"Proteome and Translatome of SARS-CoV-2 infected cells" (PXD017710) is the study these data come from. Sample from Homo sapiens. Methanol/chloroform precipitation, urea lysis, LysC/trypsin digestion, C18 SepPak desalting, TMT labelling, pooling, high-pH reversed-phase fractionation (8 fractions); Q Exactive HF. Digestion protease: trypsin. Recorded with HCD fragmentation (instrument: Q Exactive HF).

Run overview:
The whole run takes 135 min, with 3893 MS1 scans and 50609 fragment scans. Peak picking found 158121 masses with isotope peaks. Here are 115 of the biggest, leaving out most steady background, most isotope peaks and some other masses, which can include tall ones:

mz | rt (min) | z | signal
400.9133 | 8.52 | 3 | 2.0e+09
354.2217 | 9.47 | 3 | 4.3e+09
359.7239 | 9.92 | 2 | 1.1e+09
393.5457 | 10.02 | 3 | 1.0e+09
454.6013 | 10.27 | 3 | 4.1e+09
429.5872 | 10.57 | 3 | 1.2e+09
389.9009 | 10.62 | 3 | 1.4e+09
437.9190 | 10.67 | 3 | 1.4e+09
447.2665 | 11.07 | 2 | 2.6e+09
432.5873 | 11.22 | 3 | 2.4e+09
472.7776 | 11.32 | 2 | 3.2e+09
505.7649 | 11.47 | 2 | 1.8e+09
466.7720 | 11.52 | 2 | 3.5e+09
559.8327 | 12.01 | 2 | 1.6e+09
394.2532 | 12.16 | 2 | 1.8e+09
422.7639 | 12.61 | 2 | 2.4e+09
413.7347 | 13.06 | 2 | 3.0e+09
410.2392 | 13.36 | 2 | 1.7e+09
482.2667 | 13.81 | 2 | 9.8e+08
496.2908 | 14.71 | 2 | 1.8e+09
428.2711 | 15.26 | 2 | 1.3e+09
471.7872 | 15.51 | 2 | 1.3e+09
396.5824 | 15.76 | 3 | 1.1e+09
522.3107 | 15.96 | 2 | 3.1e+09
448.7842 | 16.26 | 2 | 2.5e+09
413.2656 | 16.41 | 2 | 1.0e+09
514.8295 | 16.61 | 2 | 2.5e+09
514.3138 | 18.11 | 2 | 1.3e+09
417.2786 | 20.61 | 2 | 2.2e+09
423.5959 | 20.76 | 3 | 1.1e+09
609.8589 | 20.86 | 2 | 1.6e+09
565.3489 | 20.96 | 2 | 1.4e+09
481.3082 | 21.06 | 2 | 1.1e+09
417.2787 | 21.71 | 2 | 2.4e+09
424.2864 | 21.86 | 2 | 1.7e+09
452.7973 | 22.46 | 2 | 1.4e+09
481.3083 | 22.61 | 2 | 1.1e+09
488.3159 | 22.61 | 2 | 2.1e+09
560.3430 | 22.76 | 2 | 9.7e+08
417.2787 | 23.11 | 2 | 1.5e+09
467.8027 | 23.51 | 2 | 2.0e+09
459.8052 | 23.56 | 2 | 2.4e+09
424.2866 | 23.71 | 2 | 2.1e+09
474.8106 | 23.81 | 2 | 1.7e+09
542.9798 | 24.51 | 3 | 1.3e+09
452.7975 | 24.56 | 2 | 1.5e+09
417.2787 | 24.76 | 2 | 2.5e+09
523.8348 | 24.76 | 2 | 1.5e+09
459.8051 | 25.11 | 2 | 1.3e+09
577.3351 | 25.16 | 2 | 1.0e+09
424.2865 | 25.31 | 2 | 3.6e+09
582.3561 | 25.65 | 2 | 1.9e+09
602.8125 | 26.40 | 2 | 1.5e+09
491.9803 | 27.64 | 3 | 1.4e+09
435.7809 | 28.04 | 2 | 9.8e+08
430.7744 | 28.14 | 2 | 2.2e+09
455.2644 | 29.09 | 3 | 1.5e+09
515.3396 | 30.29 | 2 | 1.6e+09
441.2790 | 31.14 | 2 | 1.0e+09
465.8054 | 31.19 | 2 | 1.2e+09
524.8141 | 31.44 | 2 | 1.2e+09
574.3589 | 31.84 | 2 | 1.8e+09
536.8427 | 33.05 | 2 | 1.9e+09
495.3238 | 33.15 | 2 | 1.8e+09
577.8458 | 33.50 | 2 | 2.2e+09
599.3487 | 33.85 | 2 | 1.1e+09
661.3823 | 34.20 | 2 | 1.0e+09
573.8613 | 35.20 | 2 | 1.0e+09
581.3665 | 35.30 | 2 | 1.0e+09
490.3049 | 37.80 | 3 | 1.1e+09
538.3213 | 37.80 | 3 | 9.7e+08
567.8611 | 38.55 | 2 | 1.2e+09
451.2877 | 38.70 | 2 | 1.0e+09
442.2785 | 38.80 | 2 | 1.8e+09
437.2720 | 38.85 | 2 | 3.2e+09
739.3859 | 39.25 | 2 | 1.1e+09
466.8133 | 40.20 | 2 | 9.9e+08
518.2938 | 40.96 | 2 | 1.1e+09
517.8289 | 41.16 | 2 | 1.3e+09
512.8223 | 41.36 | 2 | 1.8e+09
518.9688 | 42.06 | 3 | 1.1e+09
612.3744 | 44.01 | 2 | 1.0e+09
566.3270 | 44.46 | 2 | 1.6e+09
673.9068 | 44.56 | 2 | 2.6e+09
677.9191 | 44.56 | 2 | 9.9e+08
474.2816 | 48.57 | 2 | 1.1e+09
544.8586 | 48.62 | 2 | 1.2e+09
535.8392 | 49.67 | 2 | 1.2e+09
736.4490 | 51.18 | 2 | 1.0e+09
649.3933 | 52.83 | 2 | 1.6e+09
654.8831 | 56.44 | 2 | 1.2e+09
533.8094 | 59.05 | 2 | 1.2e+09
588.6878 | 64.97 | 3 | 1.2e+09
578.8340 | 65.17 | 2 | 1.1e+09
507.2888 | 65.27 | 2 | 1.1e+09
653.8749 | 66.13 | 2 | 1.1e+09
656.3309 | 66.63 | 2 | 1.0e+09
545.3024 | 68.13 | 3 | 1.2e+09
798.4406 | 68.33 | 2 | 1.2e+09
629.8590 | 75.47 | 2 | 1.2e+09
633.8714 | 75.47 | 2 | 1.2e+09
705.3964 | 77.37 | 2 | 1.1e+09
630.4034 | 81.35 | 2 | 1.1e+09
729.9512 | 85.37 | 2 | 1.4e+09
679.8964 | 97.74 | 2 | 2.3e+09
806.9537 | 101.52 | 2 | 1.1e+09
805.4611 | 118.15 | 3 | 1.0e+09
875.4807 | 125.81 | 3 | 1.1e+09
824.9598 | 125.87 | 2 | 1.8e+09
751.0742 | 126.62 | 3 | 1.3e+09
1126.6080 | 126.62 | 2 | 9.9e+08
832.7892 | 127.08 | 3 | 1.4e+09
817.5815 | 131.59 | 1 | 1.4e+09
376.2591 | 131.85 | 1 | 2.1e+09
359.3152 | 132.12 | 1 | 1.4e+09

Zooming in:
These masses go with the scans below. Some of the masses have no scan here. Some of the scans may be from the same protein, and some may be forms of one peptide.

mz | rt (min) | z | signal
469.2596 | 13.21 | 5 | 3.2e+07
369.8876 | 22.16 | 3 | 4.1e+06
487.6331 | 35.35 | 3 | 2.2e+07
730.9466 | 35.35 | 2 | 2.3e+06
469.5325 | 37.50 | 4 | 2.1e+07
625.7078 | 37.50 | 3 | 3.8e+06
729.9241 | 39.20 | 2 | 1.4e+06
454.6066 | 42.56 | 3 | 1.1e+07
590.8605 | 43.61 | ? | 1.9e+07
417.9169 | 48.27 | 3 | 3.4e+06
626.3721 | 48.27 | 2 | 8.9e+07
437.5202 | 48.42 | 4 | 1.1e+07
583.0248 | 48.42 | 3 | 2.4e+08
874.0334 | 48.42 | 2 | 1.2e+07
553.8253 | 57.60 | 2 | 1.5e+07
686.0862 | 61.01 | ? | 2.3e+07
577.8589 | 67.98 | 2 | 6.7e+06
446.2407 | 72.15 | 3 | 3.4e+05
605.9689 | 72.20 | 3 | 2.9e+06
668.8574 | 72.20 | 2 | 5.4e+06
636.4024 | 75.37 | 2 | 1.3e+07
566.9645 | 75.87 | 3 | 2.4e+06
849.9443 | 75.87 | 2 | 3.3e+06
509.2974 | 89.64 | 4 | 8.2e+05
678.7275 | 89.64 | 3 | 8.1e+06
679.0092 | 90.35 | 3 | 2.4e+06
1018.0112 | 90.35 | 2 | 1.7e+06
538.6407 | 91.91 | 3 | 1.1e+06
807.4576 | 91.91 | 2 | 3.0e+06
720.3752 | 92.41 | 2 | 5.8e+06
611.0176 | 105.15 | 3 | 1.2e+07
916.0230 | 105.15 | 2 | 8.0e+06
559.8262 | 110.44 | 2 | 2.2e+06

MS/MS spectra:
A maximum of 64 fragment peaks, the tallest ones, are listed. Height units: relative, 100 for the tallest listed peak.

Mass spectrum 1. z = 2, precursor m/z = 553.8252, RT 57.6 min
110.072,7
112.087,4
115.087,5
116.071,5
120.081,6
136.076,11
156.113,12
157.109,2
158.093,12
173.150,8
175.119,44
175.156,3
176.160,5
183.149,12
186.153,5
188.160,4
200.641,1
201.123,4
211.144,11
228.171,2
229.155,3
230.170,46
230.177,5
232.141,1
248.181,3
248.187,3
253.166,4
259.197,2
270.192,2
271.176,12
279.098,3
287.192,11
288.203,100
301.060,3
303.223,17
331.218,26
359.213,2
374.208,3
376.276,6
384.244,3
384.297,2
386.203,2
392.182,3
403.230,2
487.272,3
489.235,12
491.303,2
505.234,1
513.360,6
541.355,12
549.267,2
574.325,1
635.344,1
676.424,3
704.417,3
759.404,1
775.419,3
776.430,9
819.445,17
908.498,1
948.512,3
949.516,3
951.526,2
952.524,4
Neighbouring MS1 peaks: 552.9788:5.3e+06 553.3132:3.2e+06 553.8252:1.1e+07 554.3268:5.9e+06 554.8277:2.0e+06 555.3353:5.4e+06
Proposed peptide: (+229.16)-TPLYDLR (0.99)
Source protein: Protein MEMO1 (MEMO1, Q9Y316)
Assigned peaks:
- y2, 288.203
- cleaved tag, 230.170
- y1, 175.119
- b1, 331.218
- a1, 303.223
- b5, 819.445
- y2-NH3, 271.176
- internal PL-CO, 183.149
- internal PLYD, 489.235
- b3, 541.355
- y1-NH3, 158.093
- internal PL, 211.144
- Imm-Y, 136.076
- y6, 776.430
- a3, 513.360
- Imm-R-NH3, 112.087
- a4, 676.424
- internal YD, 279.098
- internal LYD, 392.182
- b4, 704.417
- internal PLY, 374.208
- y1-H2O, 157.109
- y3-NH3, 386.203
- y4-NH3, 549.267
- y3, 403.230
- y2-H2O, 270.192
- y6-NH3, 759.404

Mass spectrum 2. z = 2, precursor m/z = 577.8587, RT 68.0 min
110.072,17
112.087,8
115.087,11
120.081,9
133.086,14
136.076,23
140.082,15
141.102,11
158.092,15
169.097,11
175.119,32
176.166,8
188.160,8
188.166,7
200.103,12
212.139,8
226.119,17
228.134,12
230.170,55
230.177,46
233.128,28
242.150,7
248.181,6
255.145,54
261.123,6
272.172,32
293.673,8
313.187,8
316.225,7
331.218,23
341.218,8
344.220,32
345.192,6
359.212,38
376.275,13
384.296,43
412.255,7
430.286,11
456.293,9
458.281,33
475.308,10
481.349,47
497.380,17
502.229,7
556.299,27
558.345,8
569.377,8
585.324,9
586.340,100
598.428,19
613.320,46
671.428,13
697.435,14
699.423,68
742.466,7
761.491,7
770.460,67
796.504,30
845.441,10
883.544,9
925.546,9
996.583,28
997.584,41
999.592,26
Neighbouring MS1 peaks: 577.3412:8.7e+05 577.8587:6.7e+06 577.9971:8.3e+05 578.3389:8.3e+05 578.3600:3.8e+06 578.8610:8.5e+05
Proposed peptide: (+229.16)-EVQLALPR (0.99)
Source protein: Single Ig IL-1-related receptor (SIGIRR, Q6IA17)
Assigned peaks:
- b3, 586.340
- b4, 699.423
- b5, 770.460
- cleaved tag, 230.170
- y2-NH3, 255.145
- b1, 359.212
- b2, 458.281
- y1, 175.119
- y2, 272.172
- y7, 796.504
- a1, 331.218
- y1-NH3, 158.092
- y6, 697.435
- a4, 671.428
- internal VQ, 228.134
- a2, 430.286
- b6, 883.544
- y4, 456.293
- a3, 558.345
- Imm-R-NH3, 112.087
- y5, 569.377
- internal QLA, 313.187
- internal VQL, 341.218
- a5, 742.466
- internal VQLA, 412.255
- internal QL, 242.150

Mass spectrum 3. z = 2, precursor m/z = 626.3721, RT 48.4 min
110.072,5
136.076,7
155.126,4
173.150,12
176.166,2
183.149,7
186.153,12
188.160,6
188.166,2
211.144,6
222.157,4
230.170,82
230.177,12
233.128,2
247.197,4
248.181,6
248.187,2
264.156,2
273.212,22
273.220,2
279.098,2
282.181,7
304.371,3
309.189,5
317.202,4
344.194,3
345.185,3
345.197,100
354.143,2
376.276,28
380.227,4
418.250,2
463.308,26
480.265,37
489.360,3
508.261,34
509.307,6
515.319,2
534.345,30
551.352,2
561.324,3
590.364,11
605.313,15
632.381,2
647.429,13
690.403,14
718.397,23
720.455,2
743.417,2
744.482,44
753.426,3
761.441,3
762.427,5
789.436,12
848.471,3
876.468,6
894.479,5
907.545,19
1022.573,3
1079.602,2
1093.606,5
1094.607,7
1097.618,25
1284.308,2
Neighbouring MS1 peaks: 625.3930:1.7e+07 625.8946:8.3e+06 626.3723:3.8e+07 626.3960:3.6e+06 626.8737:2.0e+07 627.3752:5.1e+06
Proposed peptide: (+229.16)-DYPLASK(+229.16) (0.99)
Source protein: Inosine-5'-monophosphate dehydrogenase 2 (IMPDH2, P12268) (or a close relative)
Assigned peaks:
- b1, 345.197
- cleaved tag, 230.170
- y5, 744.482
- a2, 480.265
- b2, 508.261
- y3, 534.345
- y1, 376.276
- y2, 463.308
- b4, 718.397
- y6, 907.545
- b3, 605.313
- a4, 690.403
- y4, 647.429
- b5, 789.436
- internal PL-CO, 183.149
- internal PLA, 282.181
- Imm-Y, 136.076
- internal PL, 211.144
- b6, 876.468
- a1, 317.202
- a5, 761.441
- a6, 848.471

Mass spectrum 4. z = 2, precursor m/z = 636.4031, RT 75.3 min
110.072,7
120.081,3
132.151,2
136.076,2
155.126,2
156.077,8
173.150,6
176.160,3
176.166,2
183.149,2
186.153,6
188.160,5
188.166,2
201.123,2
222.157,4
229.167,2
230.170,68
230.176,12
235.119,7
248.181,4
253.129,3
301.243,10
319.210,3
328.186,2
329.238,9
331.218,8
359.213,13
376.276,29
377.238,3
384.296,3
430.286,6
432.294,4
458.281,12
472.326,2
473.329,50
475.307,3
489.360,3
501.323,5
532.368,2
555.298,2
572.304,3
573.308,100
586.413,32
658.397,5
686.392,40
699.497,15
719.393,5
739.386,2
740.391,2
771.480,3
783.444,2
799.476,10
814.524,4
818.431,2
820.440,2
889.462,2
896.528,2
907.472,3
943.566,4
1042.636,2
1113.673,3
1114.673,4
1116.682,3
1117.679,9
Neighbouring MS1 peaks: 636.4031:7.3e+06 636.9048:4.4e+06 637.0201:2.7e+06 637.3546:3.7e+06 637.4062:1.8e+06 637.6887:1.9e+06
Proposed peptide: (+229.16)-EVDLIPK(+229.16) (0.65); alternatively (+229.16)-VEDLPLK(+229.16) (0.15)
Different peptides fit this precursor.
Source protein: WASH complex subunit 2A (WASHC2A, Q641Q2) (or a close relative), if the peptide is right
Assigned peaks for the leading candidate:
- b3, 573.308
- cleaved tag, 230.170
- y2, 473.329
- b4, 686.392
- y3, 586.413
- y1, 376.276
- y4, 699.497
- b1, 359.213
- b2, 458.281
- b5, 799.476
- a1, 331.218
- a2, 430.286
- a4, 658.397
- y5, 814.524
- a5, 771.480
- b6, 896.528
- b3-H2O, 555.298
- internal VDL, 328.186

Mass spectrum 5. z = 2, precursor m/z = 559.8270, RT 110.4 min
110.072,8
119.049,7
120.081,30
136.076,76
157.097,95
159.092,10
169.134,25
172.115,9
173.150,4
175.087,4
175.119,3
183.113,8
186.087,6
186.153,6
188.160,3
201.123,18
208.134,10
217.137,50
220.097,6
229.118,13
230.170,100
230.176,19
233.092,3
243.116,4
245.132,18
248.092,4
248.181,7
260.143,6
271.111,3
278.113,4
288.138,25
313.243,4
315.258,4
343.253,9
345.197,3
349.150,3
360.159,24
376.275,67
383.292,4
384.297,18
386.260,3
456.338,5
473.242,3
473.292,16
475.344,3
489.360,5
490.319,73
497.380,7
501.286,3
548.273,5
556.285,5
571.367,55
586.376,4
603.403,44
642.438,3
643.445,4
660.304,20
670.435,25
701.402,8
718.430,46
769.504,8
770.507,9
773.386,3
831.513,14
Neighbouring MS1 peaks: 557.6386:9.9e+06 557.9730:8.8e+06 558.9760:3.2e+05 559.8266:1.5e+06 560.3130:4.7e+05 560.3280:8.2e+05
Proposed peptide: no reliable match

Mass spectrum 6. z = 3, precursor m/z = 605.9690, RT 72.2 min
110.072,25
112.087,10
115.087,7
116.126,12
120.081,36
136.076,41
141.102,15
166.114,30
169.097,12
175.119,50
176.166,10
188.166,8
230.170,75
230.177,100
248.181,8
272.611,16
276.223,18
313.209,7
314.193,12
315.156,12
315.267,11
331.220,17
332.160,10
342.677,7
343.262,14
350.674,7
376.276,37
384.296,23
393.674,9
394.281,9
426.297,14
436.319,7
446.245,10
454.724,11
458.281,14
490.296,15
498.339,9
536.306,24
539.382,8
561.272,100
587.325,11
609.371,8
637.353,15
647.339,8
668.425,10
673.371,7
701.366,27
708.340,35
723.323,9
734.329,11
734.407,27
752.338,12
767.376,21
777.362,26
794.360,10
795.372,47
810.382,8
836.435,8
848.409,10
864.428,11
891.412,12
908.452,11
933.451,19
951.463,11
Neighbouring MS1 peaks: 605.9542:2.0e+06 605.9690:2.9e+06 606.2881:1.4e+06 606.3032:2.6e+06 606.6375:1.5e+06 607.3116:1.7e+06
Proposed peptide: (+229.16)-SEDFSLPAYMDRR (0.99)
Source protein: Cytochrome c oxidase subunit 4 isoform 1, mitochondrial (COX4I1, P13073)
Assigned peaks:
- b3, 561.272
- cleaved tag, 230.170
- y1, 175.119
- b5, 795.372
- Imm-Y, 136.076
- Imm-F, 120.081
- b4, 708.340
- y2^2, 166.114
- b5-H2O, 777.362
- a5, 767.376
- y2, 331.220
- y2-NH3, 314.193
- y7-NH3, 891.412
- internal PAYMDR, 734.329
- b6, 908.452
- y7^2, 454.724
- b2, 446.245
- y6-NH3, 794.360
- Imm-R-NH3, 112.087
- internal PAY, 332.160
- y5-NH3, 723.323
- y2-H2O, 313.209

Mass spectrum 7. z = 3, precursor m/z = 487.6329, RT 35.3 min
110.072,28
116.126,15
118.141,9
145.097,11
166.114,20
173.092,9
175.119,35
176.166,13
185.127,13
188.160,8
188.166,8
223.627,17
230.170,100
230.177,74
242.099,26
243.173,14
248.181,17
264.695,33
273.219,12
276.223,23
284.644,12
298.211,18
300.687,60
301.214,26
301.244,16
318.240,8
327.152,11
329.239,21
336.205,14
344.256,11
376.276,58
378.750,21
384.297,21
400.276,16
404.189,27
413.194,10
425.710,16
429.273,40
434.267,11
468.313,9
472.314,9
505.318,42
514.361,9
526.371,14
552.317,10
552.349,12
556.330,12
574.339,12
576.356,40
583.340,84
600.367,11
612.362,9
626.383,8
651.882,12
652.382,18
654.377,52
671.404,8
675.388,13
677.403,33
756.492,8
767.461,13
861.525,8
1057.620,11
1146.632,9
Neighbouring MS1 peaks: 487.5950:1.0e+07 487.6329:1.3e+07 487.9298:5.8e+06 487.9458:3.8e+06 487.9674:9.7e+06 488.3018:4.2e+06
Proposed peptide: (+229.16)-VRDALTAEK(+229.16) (0.99)
Source protein: Calcyclin-binding protein (CACYBP, Q9HB71)
Assigned peaks:
- cleaved tag, 230.170
- b3-NH3, 583.340
- b3^2, 300.687
- y1, 376.276
- b4-NH3, 654.377
- y2, 505.318
- y3, 576.356
- y4, 677.403
- b1, 329.239
- a1, 301.244
- b2^2, 243.173
- b4^2, 336.205
- b5-NH3, 767.461
- b3, 600.367
- b6-H2O^2, 434.267
- b2-NH3, 468.313
- y6, 861.525
- b4, 671.404

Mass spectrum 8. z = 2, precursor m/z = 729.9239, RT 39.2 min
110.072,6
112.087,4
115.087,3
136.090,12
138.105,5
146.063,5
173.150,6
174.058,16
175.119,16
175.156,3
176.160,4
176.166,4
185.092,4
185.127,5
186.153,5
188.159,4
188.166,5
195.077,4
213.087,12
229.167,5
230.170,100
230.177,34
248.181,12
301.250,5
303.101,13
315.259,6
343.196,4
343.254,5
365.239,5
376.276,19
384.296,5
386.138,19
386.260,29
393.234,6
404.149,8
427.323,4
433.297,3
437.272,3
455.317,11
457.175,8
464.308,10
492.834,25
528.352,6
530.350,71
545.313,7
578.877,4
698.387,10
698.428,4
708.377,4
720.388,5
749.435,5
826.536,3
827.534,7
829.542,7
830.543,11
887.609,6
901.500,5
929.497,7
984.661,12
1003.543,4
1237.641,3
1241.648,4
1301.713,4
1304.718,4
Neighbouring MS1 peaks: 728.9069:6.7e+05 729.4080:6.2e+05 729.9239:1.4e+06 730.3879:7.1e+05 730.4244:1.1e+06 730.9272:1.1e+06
Proposed peptide: (+42.01)-METAPK(+229.16)PGK(+229.16) (0.99)
Source protein: WD repeat-containing protein 46 (WDR46, O15213)
Assigned peaks:
- cleaved tag, 230.170
- y3, 530.350
- y5^2, 492.834
- y1, 376.276
- b3-H2O, 386.138
- b1, 174.058
- b2, 303.101
- y5, 984.661
- b4-H2O, 457.175
- b3, 404.149
- b6, 929.497
- y6^2, 528.352
- y4, 887.609
- a6, 901.500
- a1, 146.063
- y7^2, 578.877
- y2, 433.297

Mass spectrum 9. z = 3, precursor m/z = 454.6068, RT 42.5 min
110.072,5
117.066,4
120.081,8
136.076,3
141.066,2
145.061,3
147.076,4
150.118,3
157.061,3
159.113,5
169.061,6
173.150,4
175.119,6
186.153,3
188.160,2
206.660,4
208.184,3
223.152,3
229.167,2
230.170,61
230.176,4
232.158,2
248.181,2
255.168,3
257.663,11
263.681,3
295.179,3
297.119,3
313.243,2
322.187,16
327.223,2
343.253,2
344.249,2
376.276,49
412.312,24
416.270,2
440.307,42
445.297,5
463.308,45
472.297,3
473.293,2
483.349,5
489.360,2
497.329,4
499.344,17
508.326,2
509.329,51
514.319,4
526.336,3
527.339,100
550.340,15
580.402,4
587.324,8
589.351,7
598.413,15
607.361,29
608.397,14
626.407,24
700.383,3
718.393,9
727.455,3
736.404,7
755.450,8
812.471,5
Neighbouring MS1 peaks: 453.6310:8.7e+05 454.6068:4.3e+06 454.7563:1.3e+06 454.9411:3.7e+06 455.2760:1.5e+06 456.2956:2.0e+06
Proposed peptide: (+229.16)-PISVEGSSK(+229.16) (0.99)
Source protein: Calcyclin-binding protein (CACYBP, Q9HB71)
Assigned peaks:
- b3, 527.339
- cleaved tag, 230.170
- b3-H2O, 509.329
- y1, 376.276
- y2, 463.308
- b2, 440.307
- y4, 607.361
- b4, 626.407
- a2, 412.312
- a3, 499.344
- y3, 550.340
- a4, 598.413
- b4-H2O, 608.397
- y5-H2O, 718.393
- b5, 755.450
- y4-H2O, 589.351
- y5, 736.404
- b6, 812.471
- y2-H2O, 445.297
- internal GS-CO, 117.066
- internal GS, 145.061
- y2-H2O^2, 223.152
- y4-H2O^2, 295.179
- a5, 727.455
- y2^2, 232.158
- b1, 327.223

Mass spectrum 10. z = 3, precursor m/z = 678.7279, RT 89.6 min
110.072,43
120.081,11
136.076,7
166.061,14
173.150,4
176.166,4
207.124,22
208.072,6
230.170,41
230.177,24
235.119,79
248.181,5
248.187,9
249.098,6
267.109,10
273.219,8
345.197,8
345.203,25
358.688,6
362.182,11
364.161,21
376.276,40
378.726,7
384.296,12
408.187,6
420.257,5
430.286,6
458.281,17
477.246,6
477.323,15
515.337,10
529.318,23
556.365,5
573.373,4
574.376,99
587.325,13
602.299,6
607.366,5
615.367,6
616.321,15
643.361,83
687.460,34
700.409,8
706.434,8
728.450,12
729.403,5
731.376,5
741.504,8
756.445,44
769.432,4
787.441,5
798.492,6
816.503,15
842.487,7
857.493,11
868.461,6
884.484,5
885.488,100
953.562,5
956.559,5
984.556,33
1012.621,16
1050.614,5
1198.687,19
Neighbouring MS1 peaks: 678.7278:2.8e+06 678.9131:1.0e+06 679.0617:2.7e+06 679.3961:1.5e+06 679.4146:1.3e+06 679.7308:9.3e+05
Proposed peptide: (+229.16)-DLANLEVPHELPTK(+229.16) (0.99)
Source protein: Transcriptional repressor p66-beta (GATAD2B, Q8WXI9)
Assigned peaks:
- b6, 885.488
- y3, 574.376
- b4, 643.361
- internal PH, 235.119
- b5, 756.445
- Imm-H, 110.072
- cleaved tag, 230.170
- y1, 376.276
- y4, 687.460
- b7, 984.556
- b3, 529.318
- internal PH-CO, 207.124
- internal PHE, 364.161
- b2, 458.281
- y5, 816.503
- y2, 477.323
- a5, 728.450
- a6, 857.493
- internal HE, 267.109
- b1, 345.197
- a4, 615.367
- b6-NH3, 868.461
- internal HE-H2O, 249.098
- a2, 430.286
- internal PHEL, 477.246
- y5-H2O, 798.492
- y3-H2O, 556.365
- y7, 1050.614
- y6, 953.562
- a7, 956.559

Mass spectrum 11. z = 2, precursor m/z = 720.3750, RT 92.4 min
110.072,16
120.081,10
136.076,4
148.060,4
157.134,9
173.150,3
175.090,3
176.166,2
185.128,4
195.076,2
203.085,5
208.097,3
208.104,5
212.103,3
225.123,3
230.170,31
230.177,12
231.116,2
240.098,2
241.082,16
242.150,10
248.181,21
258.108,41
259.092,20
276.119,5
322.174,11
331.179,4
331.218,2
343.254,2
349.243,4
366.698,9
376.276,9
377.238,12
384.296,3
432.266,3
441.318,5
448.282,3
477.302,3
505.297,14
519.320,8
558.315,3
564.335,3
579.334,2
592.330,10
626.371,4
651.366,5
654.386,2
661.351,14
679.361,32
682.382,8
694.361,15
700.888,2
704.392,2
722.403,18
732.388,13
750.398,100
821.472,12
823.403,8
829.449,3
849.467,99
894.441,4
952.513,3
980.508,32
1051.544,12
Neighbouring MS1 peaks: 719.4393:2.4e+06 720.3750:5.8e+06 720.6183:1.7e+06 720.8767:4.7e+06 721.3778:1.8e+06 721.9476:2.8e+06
Proposed peptide: (+229.16)-FQSSAVMALQE (0.99)
Source protein: Histone H3.1 (H3C1, P68431) (or a close relative)
Assigned peaks:
- b5, 750.398
- b6, 849.467
- y2-H2O, 258.108
- b4, 679.361
- b7, 980.508
- cleaved tag, 230.170
- y2-NH3, 259.092
- a5, 722.403
- b4-H2O, 661.351
- b2, 505.297
- b5-H2O, 732.388
- b8, 1051.544
- a6, 821.472
- b1, 377.238
- b3, 592.330
- Imm-F, 120.081
- internal LQ, 242.150
- internal AL-CO, 157.134
- internal MA, 203.085
- y2, 276.119
- a4, 651.366
- y1, 148.060
- internal AL, 185.128
- a1, 349.243
- internal MA-CO, 175.090
- a3, 564.335
- a7, 952.513
- a2, 477.302
- internal VM, 231.116

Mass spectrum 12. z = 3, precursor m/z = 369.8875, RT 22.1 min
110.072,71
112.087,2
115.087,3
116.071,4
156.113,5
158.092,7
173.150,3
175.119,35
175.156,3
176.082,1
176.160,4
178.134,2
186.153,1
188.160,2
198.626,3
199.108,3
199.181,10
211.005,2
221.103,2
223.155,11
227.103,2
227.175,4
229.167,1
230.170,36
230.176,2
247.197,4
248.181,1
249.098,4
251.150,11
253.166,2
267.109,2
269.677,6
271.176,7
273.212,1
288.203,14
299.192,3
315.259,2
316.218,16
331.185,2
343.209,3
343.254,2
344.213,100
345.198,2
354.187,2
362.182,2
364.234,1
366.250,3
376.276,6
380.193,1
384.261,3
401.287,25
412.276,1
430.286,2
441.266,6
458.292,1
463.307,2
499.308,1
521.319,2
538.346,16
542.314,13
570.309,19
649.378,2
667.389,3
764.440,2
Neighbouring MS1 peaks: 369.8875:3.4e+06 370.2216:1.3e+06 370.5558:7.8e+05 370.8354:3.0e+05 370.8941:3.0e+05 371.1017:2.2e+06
Proposed peptide: (+229.16)-NPEHLIR (0.99)
Source protein: Annexin A9 (ANXA9, O76027)
Assigned peaks:
- b1, 344.213
- Imm-H, 110.072
- cleaved tag, 230.170
- y1, 175.119
- y3, 401.287
- b3, 570.309
- a1, 316.218
- y4, 538.346
- y2, 288.203
- a3, 542.314
- internal HL, 251.150
- internal HL-CO, 223.155
- internal LI-CO, 199.181
- y1-NH3, 158.092
- y2-NH3, 271.176
- b2, 441.266
- y4^2, 269.677
- internal EH-H2O, 249.098
- internal LI, 227.175
- internal PE-CO, 199.108
- y3-NH3, 384.261
- y5, 667.389
- y6, 764.440
- y4-NH3, 521.319
- y5-H2O, 649.378
- Imm-R-NH3, 112.087
- internal EH, 267.109
- internal EHL-H2O, 362.182
- b4^2, 354.187
- internal PE, 227.103
- internal HLI, 364.234
- internal EHL, 380.193

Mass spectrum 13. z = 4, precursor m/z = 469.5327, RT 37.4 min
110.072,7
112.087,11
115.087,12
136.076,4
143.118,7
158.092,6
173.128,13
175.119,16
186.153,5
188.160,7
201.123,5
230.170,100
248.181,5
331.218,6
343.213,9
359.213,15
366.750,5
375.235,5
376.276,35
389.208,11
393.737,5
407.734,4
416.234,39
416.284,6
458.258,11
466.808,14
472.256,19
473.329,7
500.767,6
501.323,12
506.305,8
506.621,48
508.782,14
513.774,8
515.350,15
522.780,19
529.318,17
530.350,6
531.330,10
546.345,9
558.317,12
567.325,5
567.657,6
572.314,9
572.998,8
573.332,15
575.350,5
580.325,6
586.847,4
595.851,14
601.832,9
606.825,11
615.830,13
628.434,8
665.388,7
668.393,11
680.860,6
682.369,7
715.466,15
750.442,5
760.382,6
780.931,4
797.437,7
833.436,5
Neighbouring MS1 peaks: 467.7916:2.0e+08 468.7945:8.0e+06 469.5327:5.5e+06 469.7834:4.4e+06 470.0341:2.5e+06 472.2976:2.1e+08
Proposed peptide: (+229.16)-EGIREETVSLRK(+229.16) (0.99)
Source protein: Proteasome subunit beta type-1 (PSMB1, P20618)
Assigned peaks:
- cleaved tag, 230.170
- b2, 416.234
- y1, 376.276
- b6^2, 472.256
- b7^2, 522.780
- b3, 529.318
- y2-NH3, 515.350
- b1, 359.213
- y4-NH3, 715.466
- y6^2, 466.808
- y8^2, 595.851
- b9^2, 615.830
- internal TV-CO, 173.128
- a3, 501.323
- Imm-R-NH3, 112.087
- b4-NH3, 668.393
- b9-H2O^2, 606.825
- y7^2, 531.330
- b4^2, 343.213
- b8^2, 572.314
- y3-NH3, 628.434
- y11^3, 506.305
- b7-H2O^2, 513.774
- y9-NH3^2, 665.388
- b5-NH3, 797.437
- y5^2, 416.284
- a1, 331.218
- internal TV, 201.123
- y4^2, 366.750
- y11-NH3^2, 750.442
- y8-H2O^2, 586.847
- b5^2, 407.734

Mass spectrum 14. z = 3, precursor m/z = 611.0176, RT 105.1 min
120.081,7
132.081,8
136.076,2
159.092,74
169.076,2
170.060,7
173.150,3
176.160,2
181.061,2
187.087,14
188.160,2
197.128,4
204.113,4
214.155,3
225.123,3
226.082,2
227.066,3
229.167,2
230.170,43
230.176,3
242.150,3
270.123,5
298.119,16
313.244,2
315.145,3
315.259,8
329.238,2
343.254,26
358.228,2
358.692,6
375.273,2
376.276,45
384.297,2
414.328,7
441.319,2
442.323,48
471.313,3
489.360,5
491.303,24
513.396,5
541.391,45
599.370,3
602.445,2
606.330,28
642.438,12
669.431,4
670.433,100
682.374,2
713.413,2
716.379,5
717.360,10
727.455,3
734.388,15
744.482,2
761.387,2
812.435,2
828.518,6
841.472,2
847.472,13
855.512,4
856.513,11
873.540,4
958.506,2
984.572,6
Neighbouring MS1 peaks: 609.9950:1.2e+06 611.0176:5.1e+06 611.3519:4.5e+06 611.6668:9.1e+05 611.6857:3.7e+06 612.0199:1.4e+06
Proposed peptide: (+229.16)-LVVEWQLQDDK(+229.16) (0.99)
Source protein: NPC intracellular cholesterol transporter 2 (NPC2, P61916)
Assigned peaks:
- b4, 670.433
- Imm-W, 159.092
- b2, 442.323
- b3, 541.391
- y1, 376.276
- cleaved tag, 230.170
- y3, 606.330
- b1, 343.254
- y2, 491.303
- y4, 734.388
- y5, 847.472
- a4, 642.438
- b5, 856.513
- y4-NH3, 717.360
- a1, 315.259
- a2, 414.328
- a5, 828.518
- b6, 984.572
- y4-H2O^2, 358.692
- a3, 513.396
- y4-H2O, 716.379
- internal WQ, 315.145
- internal QL-CO, 214.155
- internal QL, 242.150
- y6-NH3, 958.506

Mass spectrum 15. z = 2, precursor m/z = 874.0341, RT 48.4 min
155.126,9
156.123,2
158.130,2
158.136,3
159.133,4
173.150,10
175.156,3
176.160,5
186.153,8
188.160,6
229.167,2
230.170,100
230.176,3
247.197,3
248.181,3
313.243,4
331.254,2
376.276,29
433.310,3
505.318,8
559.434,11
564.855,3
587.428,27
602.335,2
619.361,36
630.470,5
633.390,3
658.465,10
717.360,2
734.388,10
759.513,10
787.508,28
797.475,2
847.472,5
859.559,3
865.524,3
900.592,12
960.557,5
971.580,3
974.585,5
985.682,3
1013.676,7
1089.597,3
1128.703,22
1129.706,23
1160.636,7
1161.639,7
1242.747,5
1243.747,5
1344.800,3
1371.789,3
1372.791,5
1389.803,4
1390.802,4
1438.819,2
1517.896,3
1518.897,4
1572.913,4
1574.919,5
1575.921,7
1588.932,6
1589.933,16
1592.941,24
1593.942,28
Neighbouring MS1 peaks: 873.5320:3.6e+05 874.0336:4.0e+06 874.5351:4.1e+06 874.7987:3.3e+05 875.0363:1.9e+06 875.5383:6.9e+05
Proposed peptide: (+229.16)-K(+229.16)AELLDNEK(+229.16) (0.99)
Source protein: Calcyclin-binding protein (CACYBP, Q9HB71)
Assigned peaks:
- cleaved tag, 230.170
- y3, 619.361
- y1, 376.276
- b3, 787.508
- b1, 587.428
- b6 iso1, 1129.706
- b6, 1128.703
- b4, 900.592
- a1, 559.434
- y4, 734.388
- a3, 759.513
- b2, 658.465
- y2, 505.318
- y8 iso1, 1161.639
- b5, 1013.676
- y8, 1160.636
- y5, 847.472
- b8 iso1, 1372.791
- y6, 960.557
- b7 iso1, 1243.747
- b7, 1242.747
- a2, 630.470
- b8, 1371.789
- b6^2, 564.855
- prec-NH3^2, 865.524
- y7, 1089.597
- a5, 985.682
- y3-NH3, 602.335
- y4-NH3, 717.360

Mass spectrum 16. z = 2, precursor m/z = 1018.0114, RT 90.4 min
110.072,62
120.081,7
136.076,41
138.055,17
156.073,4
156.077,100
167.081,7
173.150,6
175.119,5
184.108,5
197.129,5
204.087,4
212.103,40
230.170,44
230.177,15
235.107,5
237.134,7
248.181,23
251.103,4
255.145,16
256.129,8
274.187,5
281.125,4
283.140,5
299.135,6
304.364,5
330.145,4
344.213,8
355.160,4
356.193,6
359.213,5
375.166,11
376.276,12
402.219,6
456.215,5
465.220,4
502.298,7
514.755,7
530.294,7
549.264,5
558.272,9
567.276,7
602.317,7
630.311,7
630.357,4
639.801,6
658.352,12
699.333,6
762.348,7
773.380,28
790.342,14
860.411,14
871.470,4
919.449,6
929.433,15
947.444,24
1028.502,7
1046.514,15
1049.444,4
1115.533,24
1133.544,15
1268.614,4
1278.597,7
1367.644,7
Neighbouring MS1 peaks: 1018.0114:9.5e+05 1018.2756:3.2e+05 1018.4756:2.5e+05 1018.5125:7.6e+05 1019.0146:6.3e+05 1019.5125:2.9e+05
Proposed peptide: (+229.16)-NWQDSSVSYAAGALTVH (0.99)
Source protein: Protein MEMO1 (MEMO1, Q9Y316)
Assigned peaks:
- y1, 156.077
- Imm-H, 110.072
- cleaved tag, 230.170
- Imm-Y, 136.076
- b4, 773.380
- b6, 947.444
- b8-H2O, 1115.533
- y2, 255.145
- b8, 1133.544
- b6-H2O, 929.433
- b7, 1046.514
- b5, 860.411
- b3, 658.352
- b1, 344.213
- b10, 1367.644
- b2, 530.294
- b7-H2O, 1028.502
- y2-H2O, 237.134
- a2, 502.298
- b9-H2O, 1278.597
- y3, 356.193
- a6, 919.449
- internal YA, 235.107
- internal SY, 251.103
- a3, 630.357

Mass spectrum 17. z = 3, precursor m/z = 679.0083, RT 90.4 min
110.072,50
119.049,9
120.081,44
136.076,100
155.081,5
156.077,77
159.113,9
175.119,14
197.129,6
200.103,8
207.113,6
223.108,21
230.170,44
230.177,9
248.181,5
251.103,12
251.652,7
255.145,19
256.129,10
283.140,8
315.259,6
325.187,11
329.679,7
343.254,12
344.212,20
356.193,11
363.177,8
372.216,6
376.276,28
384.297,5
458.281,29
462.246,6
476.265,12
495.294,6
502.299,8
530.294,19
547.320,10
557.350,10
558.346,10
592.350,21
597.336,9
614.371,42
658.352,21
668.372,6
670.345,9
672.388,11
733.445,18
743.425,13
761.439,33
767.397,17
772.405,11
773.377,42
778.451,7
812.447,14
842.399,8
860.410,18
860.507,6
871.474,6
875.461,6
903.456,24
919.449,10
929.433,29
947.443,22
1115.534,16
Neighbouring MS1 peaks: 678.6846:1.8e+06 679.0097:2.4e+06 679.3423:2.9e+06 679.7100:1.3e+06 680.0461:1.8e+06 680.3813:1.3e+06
Same neutral mass as scan 16, at another charge and at about the same time. Shared peaks include scan 16's b2, b3, b4, b5, b6, y1, y2 and y3.
Proposed peptide: (+229.16)-NWQDSSVSYAAGALTVH (0.99)
Source protein: Protein MEMO1 (MEMO1, Q9Y316)
Assigned peaks:
- Imm-Y, 136.076
- y1, 156.077
- Imm-H, 110.072
- cleaved tag, 230.170
- b4, 773.377
- b6-H2O, 929.433
- b6, 947.443
- internal SY-CO, 223.108
- b3, 658.352
- b1, 344.212
- y2, 255.145
- b2, 530.294
- b5, 860.410
- b8-H2O, 1115.534
- internal SY, 251.103
- y3, 356.193
- a6, 919.449
- y6, 597.336
- internal AAG, 200.103
- a2, 502.299
- b5-H2O, 842.399
- y7, 668.372

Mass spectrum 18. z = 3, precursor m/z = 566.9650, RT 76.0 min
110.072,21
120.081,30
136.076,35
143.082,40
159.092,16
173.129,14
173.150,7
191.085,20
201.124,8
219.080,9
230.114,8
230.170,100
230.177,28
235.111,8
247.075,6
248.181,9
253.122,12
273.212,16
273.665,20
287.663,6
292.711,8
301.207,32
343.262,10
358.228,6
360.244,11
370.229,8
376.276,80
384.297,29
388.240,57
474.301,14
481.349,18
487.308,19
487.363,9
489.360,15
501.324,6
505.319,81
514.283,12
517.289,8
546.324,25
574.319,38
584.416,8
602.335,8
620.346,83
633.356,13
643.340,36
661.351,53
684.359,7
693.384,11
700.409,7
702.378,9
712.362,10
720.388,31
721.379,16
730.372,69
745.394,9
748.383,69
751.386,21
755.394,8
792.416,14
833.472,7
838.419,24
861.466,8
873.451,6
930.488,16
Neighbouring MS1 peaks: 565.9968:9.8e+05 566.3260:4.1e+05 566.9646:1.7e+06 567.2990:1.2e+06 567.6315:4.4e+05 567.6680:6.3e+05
Proposed peptide: (+229.16)-ASWSSLSMDEK(+229.16) (0.99)
Source protein: Cytochrome c oxidase subunit 4 isoform 1, mitochondrial (COX4I1, P13073)
Assigned peaks:
- cleaved tag, 230.170
- y3, 620.346
- y2, 505.319
- y1, 376.276
- b5, 748.383
- b5-H2O, 730.372
- b2, 388.240
- b4, 661.351
- b3, 574.319
- b4-H2O, 643.340
- b1, 301.207
- a5, 720.388
- a3, 546.324
- y5, 838.419
- y4, 751.386
- internal SM-CO, 191.085
- y2-H2O, 487.308
- b7-H2O, 930.488
- Imm-W, 159.092
- a1, 273.212
- internal SL-CO, 173.129
- a4, 633.356
- a2, 360.244
- internal SM, 219.080
- b6, 861.466
- y3-H2O, 602.335
- b2-H2O, 370.229
- internal SL, 201.124
- a6, 833.472
- internal MD, 247.075

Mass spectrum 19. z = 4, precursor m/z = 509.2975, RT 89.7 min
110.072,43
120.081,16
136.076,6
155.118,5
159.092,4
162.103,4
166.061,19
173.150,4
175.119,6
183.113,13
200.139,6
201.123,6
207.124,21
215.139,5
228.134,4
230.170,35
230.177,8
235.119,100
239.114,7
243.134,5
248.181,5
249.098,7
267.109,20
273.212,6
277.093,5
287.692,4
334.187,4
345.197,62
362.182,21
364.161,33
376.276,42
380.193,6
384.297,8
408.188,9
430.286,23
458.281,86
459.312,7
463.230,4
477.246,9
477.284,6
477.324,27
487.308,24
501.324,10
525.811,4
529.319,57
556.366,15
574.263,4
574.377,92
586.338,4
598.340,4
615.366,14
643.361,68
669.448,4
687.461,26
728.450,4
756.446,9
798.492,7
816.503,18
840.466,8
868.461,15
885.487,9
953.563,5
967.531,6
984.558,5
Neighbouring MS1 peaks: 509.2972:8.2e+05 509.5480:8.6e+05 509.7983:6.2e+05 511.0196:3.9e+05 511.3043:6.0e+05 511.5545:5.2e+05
Same neutral mass as scan 10, in a different charge state and at about the same time. Shared peaks include that scan's b6, b7, y1, y2, y3, y4, y5 and y6.
Proposed peptide: (+229.16)-DLANLEVPHELPTK(+229.16) (0.99)
Source protein: Transcriptional repressor p66-beta (GATAD2B, Q8WXI9)
Assigned peaks:
- internal PH, 235.119
- y3, 574.377
- b2, 458.281
- b4, 643.361
- b1, 345.197
- b3, 529.319
- Imm-H, 110.072
- y1, 376.276
- cleaved tag, 230.170
- internal PHE, 364.161
- y2, 477.324
- y4, 687.461
- a2, 430.286
- internal HEL-H2O, 362.182
- internal PH-CO, 207.124
- internal HE, 267.109
- y5, 816.503
- y3-H2O, 556.366
- b6-NH3, 868.461
- a4, 615.366
- a3, 501.324
- b6, 885.487
- internal PHEL, 477.246
- b5, 756.446
- internal HE-H2O, 249.098
- y2-H2O, 459.312
- internal HE-CO, 239.114
- y5-H2O, 798.492
- b7-NH3, 967.531
- internal NL-CO, 200.139
- y6^2, 477.284
- internal HEL, 380.193
- internal LE, 243.134
- y6, 953.563
- b7, 984.558
- internal LE-CO, 215.139
- internal VPH, 334.187
- internal EVPH, 463.230
- a5, 728.450
- internal NL, 228.134
- y4-H2O, 669.448
- y3^2, 287.692
- y7^2, 525.811

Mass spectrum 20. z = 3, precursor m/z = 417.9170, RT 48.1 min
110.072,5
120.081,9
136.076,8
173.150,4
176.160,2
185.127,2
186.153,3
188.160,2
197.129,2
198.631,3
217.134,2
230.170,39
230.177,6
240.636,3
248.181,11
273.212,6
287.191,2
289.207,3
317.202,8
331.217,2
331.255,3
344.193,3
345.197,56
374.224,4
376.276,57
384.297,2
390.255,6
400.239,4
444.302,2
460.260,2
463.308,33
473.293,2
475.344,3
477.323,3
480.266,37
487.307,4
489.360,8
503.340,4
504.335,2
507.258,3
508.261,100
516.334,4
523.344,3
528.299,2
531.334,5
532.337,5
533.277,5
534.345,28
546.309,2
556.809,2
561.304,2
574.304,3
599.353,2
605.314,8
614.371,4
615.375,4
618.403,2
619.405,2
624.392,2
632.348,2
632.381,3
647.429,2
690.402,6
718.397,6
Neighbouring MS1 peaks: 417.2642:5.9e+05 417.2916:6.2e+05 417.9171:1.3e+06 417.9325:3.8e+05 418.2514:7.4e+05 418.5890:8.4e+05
The same neutral mass as scan 3, at another charge and at about the same time. The peaks in common include scan 3's b1, b2, b3, b4, y1, y2, y3 and y4.
Proposed peptide: (+229.16)-DYPLASK(+229.16) (0.99)
Source protein: Inosine-5'-monophosphate dehydrogenase 2 (IMPDH2, P12268) (or a close relative)
Assigned peaks:
- b2, 508.261
- y1, 376.276
- b1, 345.197
- cleaved tag, 230.170
- a2, 480.266
- y2, 463.308
- y3, 534.345
- b3, 605.314
- Imm-Y, 136.076
- a1, 317.202
- b4, 718.397
- a4, 690.402
- y3-H2O, 516.334
- internal LA, 185.127
- y4, 647.429

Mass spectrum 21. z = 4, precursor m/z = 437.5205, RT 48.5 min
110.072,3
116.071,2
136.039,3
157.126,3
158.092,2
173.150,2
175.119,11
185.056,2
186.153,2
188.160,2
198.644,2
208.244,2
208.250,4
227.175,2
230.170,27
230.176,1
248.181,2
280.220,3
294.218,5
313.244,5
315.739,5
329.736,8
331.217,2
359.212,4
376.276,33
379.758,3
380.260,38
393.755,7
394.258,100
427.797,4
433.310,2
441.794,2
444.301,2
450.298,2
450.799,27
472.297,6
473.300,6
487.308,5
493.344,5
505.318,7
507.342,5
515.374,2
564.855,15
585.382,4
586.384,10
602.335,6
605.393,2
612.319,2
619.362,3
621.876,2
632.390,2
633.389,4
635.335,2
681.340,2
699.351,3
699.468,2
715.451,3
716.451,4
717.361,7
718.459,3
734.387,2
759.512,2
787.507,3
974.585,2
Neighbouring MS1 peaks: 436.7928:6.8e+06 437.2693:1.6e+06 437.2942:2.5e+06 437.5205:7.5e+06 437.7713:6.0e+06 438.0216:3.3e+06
Same neutral mass as scan 15, in a different charge state and at about the same time. Recurring here: scan 15's b3, b6^2, y1, y2, y3 and y4.
Proposed peptide: (+229.16)-K(+229.16)AELLDNEK(+229.16) (0.99)
Source protein: Calcyclin-binding protein (CACYBP, Q9HB71)
Assigned peaks:
- b3^2, 394.258
- y1, 376.276
- b4^2, 450.799
- cleaved tag, 230.170
- b6^2, 564.855
- b2^2, 329.736
- y4-NH3, 717.361
- y2, 505.318
- y3-NH3, 602.335
- y2-H2O, 487.308
- b5^2, 507.342
- b1^2, 294.218
- b3, 787.507
- y3, 619.362
- b7^2, 621.876
- b4-H2O^2, 441.794
- a3, 759.512
- y4, 734.387
- internal LL, 227.175

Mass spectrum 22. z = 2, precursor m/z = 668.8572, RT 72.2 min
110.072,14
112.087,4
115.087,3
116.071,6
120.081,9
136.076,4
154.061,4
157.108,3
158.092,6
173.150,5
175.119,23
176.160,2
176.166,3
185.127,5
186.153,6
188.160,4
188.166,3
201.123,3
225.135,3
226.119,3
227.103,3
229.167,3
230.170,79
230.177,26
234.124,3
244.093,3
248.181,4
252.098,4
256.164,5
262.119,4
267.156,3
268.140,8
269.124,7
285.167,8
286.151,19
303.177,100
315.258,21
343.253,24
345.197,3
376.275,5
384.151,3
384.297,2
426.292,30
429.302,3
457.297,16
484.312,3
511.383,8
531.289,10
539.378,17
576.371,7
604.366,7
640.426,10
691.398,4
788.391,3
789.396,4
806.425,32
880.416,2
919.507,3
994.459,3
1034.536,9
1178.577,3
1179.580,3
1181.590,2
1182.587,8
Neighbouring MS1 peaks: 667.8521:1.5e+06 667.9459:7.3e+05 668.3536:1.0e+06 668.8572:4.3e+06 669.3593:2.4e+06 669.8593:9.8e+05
Proposed peptide: (+229.16)-INFSDLDQR (0.99)
Source protein: Pericentriolar material 1 protein (PCM1, Q15154)
Assigned peaks:
- y2, 303.177
- cleaved tag, 230.170
- b5, 806.425
- b1, 343.253
- y1, 175.119
- a1, 315.258
- y2-NH3, 286.151
- b2, 457.297
- y4, 531.289
- b7, 1034.536
- Imm-F, 120.081
- y2-H2O, 285.167
- a3, 576.371
- b3, 604.366
- y1-NH3, 158.092
- Imm-R-NH3, 112.087
- b4, 691.398
- internal NF, 262.119
- b5-NH3, 789.396
- y8, 994.459
- internal NF-CO, 234.124
- b6, 919.507
- internal DQ, 244.093
- y1-H2O, 157.108
- a2, 429.302
- y7, 880.416

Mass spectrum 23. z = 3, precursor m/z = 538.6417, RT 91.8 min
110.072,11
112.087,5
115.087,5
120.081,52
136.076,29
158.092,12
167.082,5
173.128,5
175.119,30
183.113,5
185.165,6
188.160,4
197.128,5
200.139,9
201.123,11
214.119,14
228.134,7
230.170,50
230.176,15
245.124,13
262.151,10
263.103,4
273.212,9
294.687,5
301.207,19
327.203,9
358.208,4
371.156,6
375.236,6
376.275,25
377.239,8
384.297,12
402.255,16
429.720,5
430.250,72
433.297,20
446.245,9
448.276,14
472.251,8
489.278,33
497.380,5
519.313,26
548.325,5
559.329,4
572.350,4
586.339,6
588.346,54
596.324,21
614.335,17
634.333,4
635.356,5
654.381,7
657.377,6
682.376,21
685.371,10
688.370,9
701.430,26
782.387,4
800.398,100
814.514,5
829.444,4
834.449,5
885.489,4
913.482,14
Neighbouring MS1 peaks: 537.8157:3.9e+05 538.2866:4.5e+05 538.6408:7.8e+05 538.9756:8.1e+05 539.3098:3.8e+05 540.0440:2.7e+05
Proposed peptide: (+229.16)-AEPSADLLVNLSR (0.99)
Source protein: Single Ig IL-1-related receptor (SIGIRR, Q6IA17)
Assigned peaks:
- b6, 800.398
- b2, 430.250
- y5, 588.346
- cleaved tag, 230.170
- y4, 489.278
- y1, 175.119
- y6, 701.430
- b4-H2O, 596.324
- b1, 301.207
- b4, 614.335
- a2, 402.255
- b7, 913.482
- internal VN, 214.119
- y2-NH3, 245.124
- y1-NH3, 158.092
- internal LS, 201.123
- b5, 685.371
- y2, 262.151
- internal NL-CO, 200.139
- internal LVN, 327.203
- a1, 273.212
- y4-NH3, 472.251
- internal NL, 228.134
- internal PSAD, 371.156
- a4, 586.339
- y3, 375.236
- a5, 657.377
- Imm-R-NH3, 112.087
- internal LS-CO, 173.128
- internal LS-H2O, 183.113
- y7, 814.514
- y3-NH3, 358.208
- a7, 885.489
- b6-H2O, 782.387

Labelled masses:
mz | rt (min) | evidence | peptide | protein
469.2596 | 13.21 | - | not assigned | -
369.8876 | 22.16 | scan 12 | (+229.16)-NPEHLIR | ANXA9
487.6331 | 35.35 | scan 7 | (+229.16)-VRDALTAEK(+229.16) | CACYBP
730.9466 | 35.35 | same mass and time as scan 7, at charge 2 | (+229.16)-VRDALTAEK(+229.16) | CACYBP
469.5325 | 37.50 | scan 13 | (+229.16)-EGIREETVSLRK(+229.16) | PSMB1
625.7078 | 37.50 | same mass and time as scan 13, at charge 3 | (+229.16)-EGIREETVSLRK(+229.16) | PSMB1
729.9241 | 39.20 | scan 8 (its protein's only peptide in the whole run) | (+42.01)-METAPK(+229.16)PGK(+229.16) | WDR46 (rests on one peptide)
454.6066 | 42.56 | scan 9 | (+229.16)-PISVEGSSK(+229.16) | CACYBP
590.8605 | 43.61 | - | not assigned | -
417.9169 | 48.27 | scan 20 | (+229.16)-DYPLASK(+229.16) | IMPDH2 (or a close relative)
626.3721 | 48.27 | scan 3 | (+229.16)-DYPLASK(+229.16) | IMPDH2 (or a close relative)
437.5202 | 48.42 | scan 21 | (+229.16)-K(+229.16)AELLDNEK(+229.16) | CACYBP
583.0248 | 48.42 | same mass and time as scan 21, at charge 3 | (+229.16)-K(+229.16)AELLDNEK(+229.16) | CACYBP
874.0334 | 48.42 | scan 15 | (+229.16)-K(+229.16)AELLDNEK(+229.16) | CACYBP
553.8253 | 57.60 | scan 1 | (+229.16)-TPLYDLR | MEMO1
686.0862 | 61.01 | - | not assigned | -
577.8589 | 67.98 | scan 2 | (+229.16)-EVQLALPR | SIGIRR
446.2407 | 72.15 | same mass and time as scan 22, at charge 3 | (+229.16)-INFSDLDQR | PCM1
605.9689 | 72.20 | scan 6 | (+229.16)-SEDFSLPAYMDRR | COX4I1
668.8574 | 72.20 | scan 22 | (+229.16)-INFSDLDQR | PCM1
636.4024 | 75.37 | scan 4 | (+229.16)-EVDLIPK(+229.16) (uncertain) | WASHC2A (or a close relative), if the peptide is right
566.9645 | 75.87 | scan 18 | (+229.16)-ASWSSLSMDEK(+229.16) | COX4I1
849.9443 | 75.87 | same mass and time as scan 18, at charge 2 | (+229.16)-ASWSSLSMDEK(+229.16) | COX4I1
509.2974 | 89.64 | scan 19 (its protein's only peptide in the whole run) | (+229.16)-DLANLEVPHELPTK(+229.16) | GATAD2B (rests on one peptide)
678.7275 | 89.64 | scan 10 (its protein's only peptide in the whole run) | (+229.16)-DLANLEVPHELPTK(+229.16) | GATAD2B (rests on one peptide)
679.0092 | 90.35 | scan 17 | (+229.16)-NWQDSSVSYAAGALTVH | MEMO1
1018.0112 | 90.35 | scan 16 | (+229.16)-NWQDSSVSYAAGALTVH | MEMO1
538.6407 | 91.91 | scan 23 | (+229.16)-AEPSADLLVNLSR | SIGIRR
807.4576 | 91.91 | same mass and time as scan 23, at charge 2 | (+229.16)-AEPSADLLVNLSR | SIGIRR
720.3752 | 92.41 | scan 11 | (+229.16)-FQSSAVMALQE | H3C1 (or a close relative)
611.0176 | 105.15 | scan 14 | (+229.16)-LVVEWQLQDDK(+229.16) | NPC2
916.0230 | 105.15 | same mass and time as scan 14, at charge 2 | (+229.16)-LVVEWQLQDDK(+229.16) | NPC2
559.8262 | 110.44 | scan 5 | not assigned | -

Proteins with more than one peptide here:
- Scans 1, 16 and 17: 2 peptides of Protein MEMO1 (MEMO1, Q9Y316). These scans cover residues 98-104 and 281-297 of its 297 residues.
- Scans 2 and 23: 2 peptides of Single Ig IL-1-related receptor (SIGIRR, Q6IA17). These scans cover residues 208-220 and 302-309 of its 410 residues.
- Scans 6 and 18: 2 peptides of Cytochrome c oxidase subunit 4 isoform 1, mitochondrial (COX4I1, P13073). These scans cover residues 30-42 and 68-78 of its 169 residues.
- Scans 7, 9, 15 and 21: 3 peptides of Calcyclin-binding protein (CACYBP, Q9HB71). These scans cover residues 25-33, 51-59 and 135-143 of its 228 residues.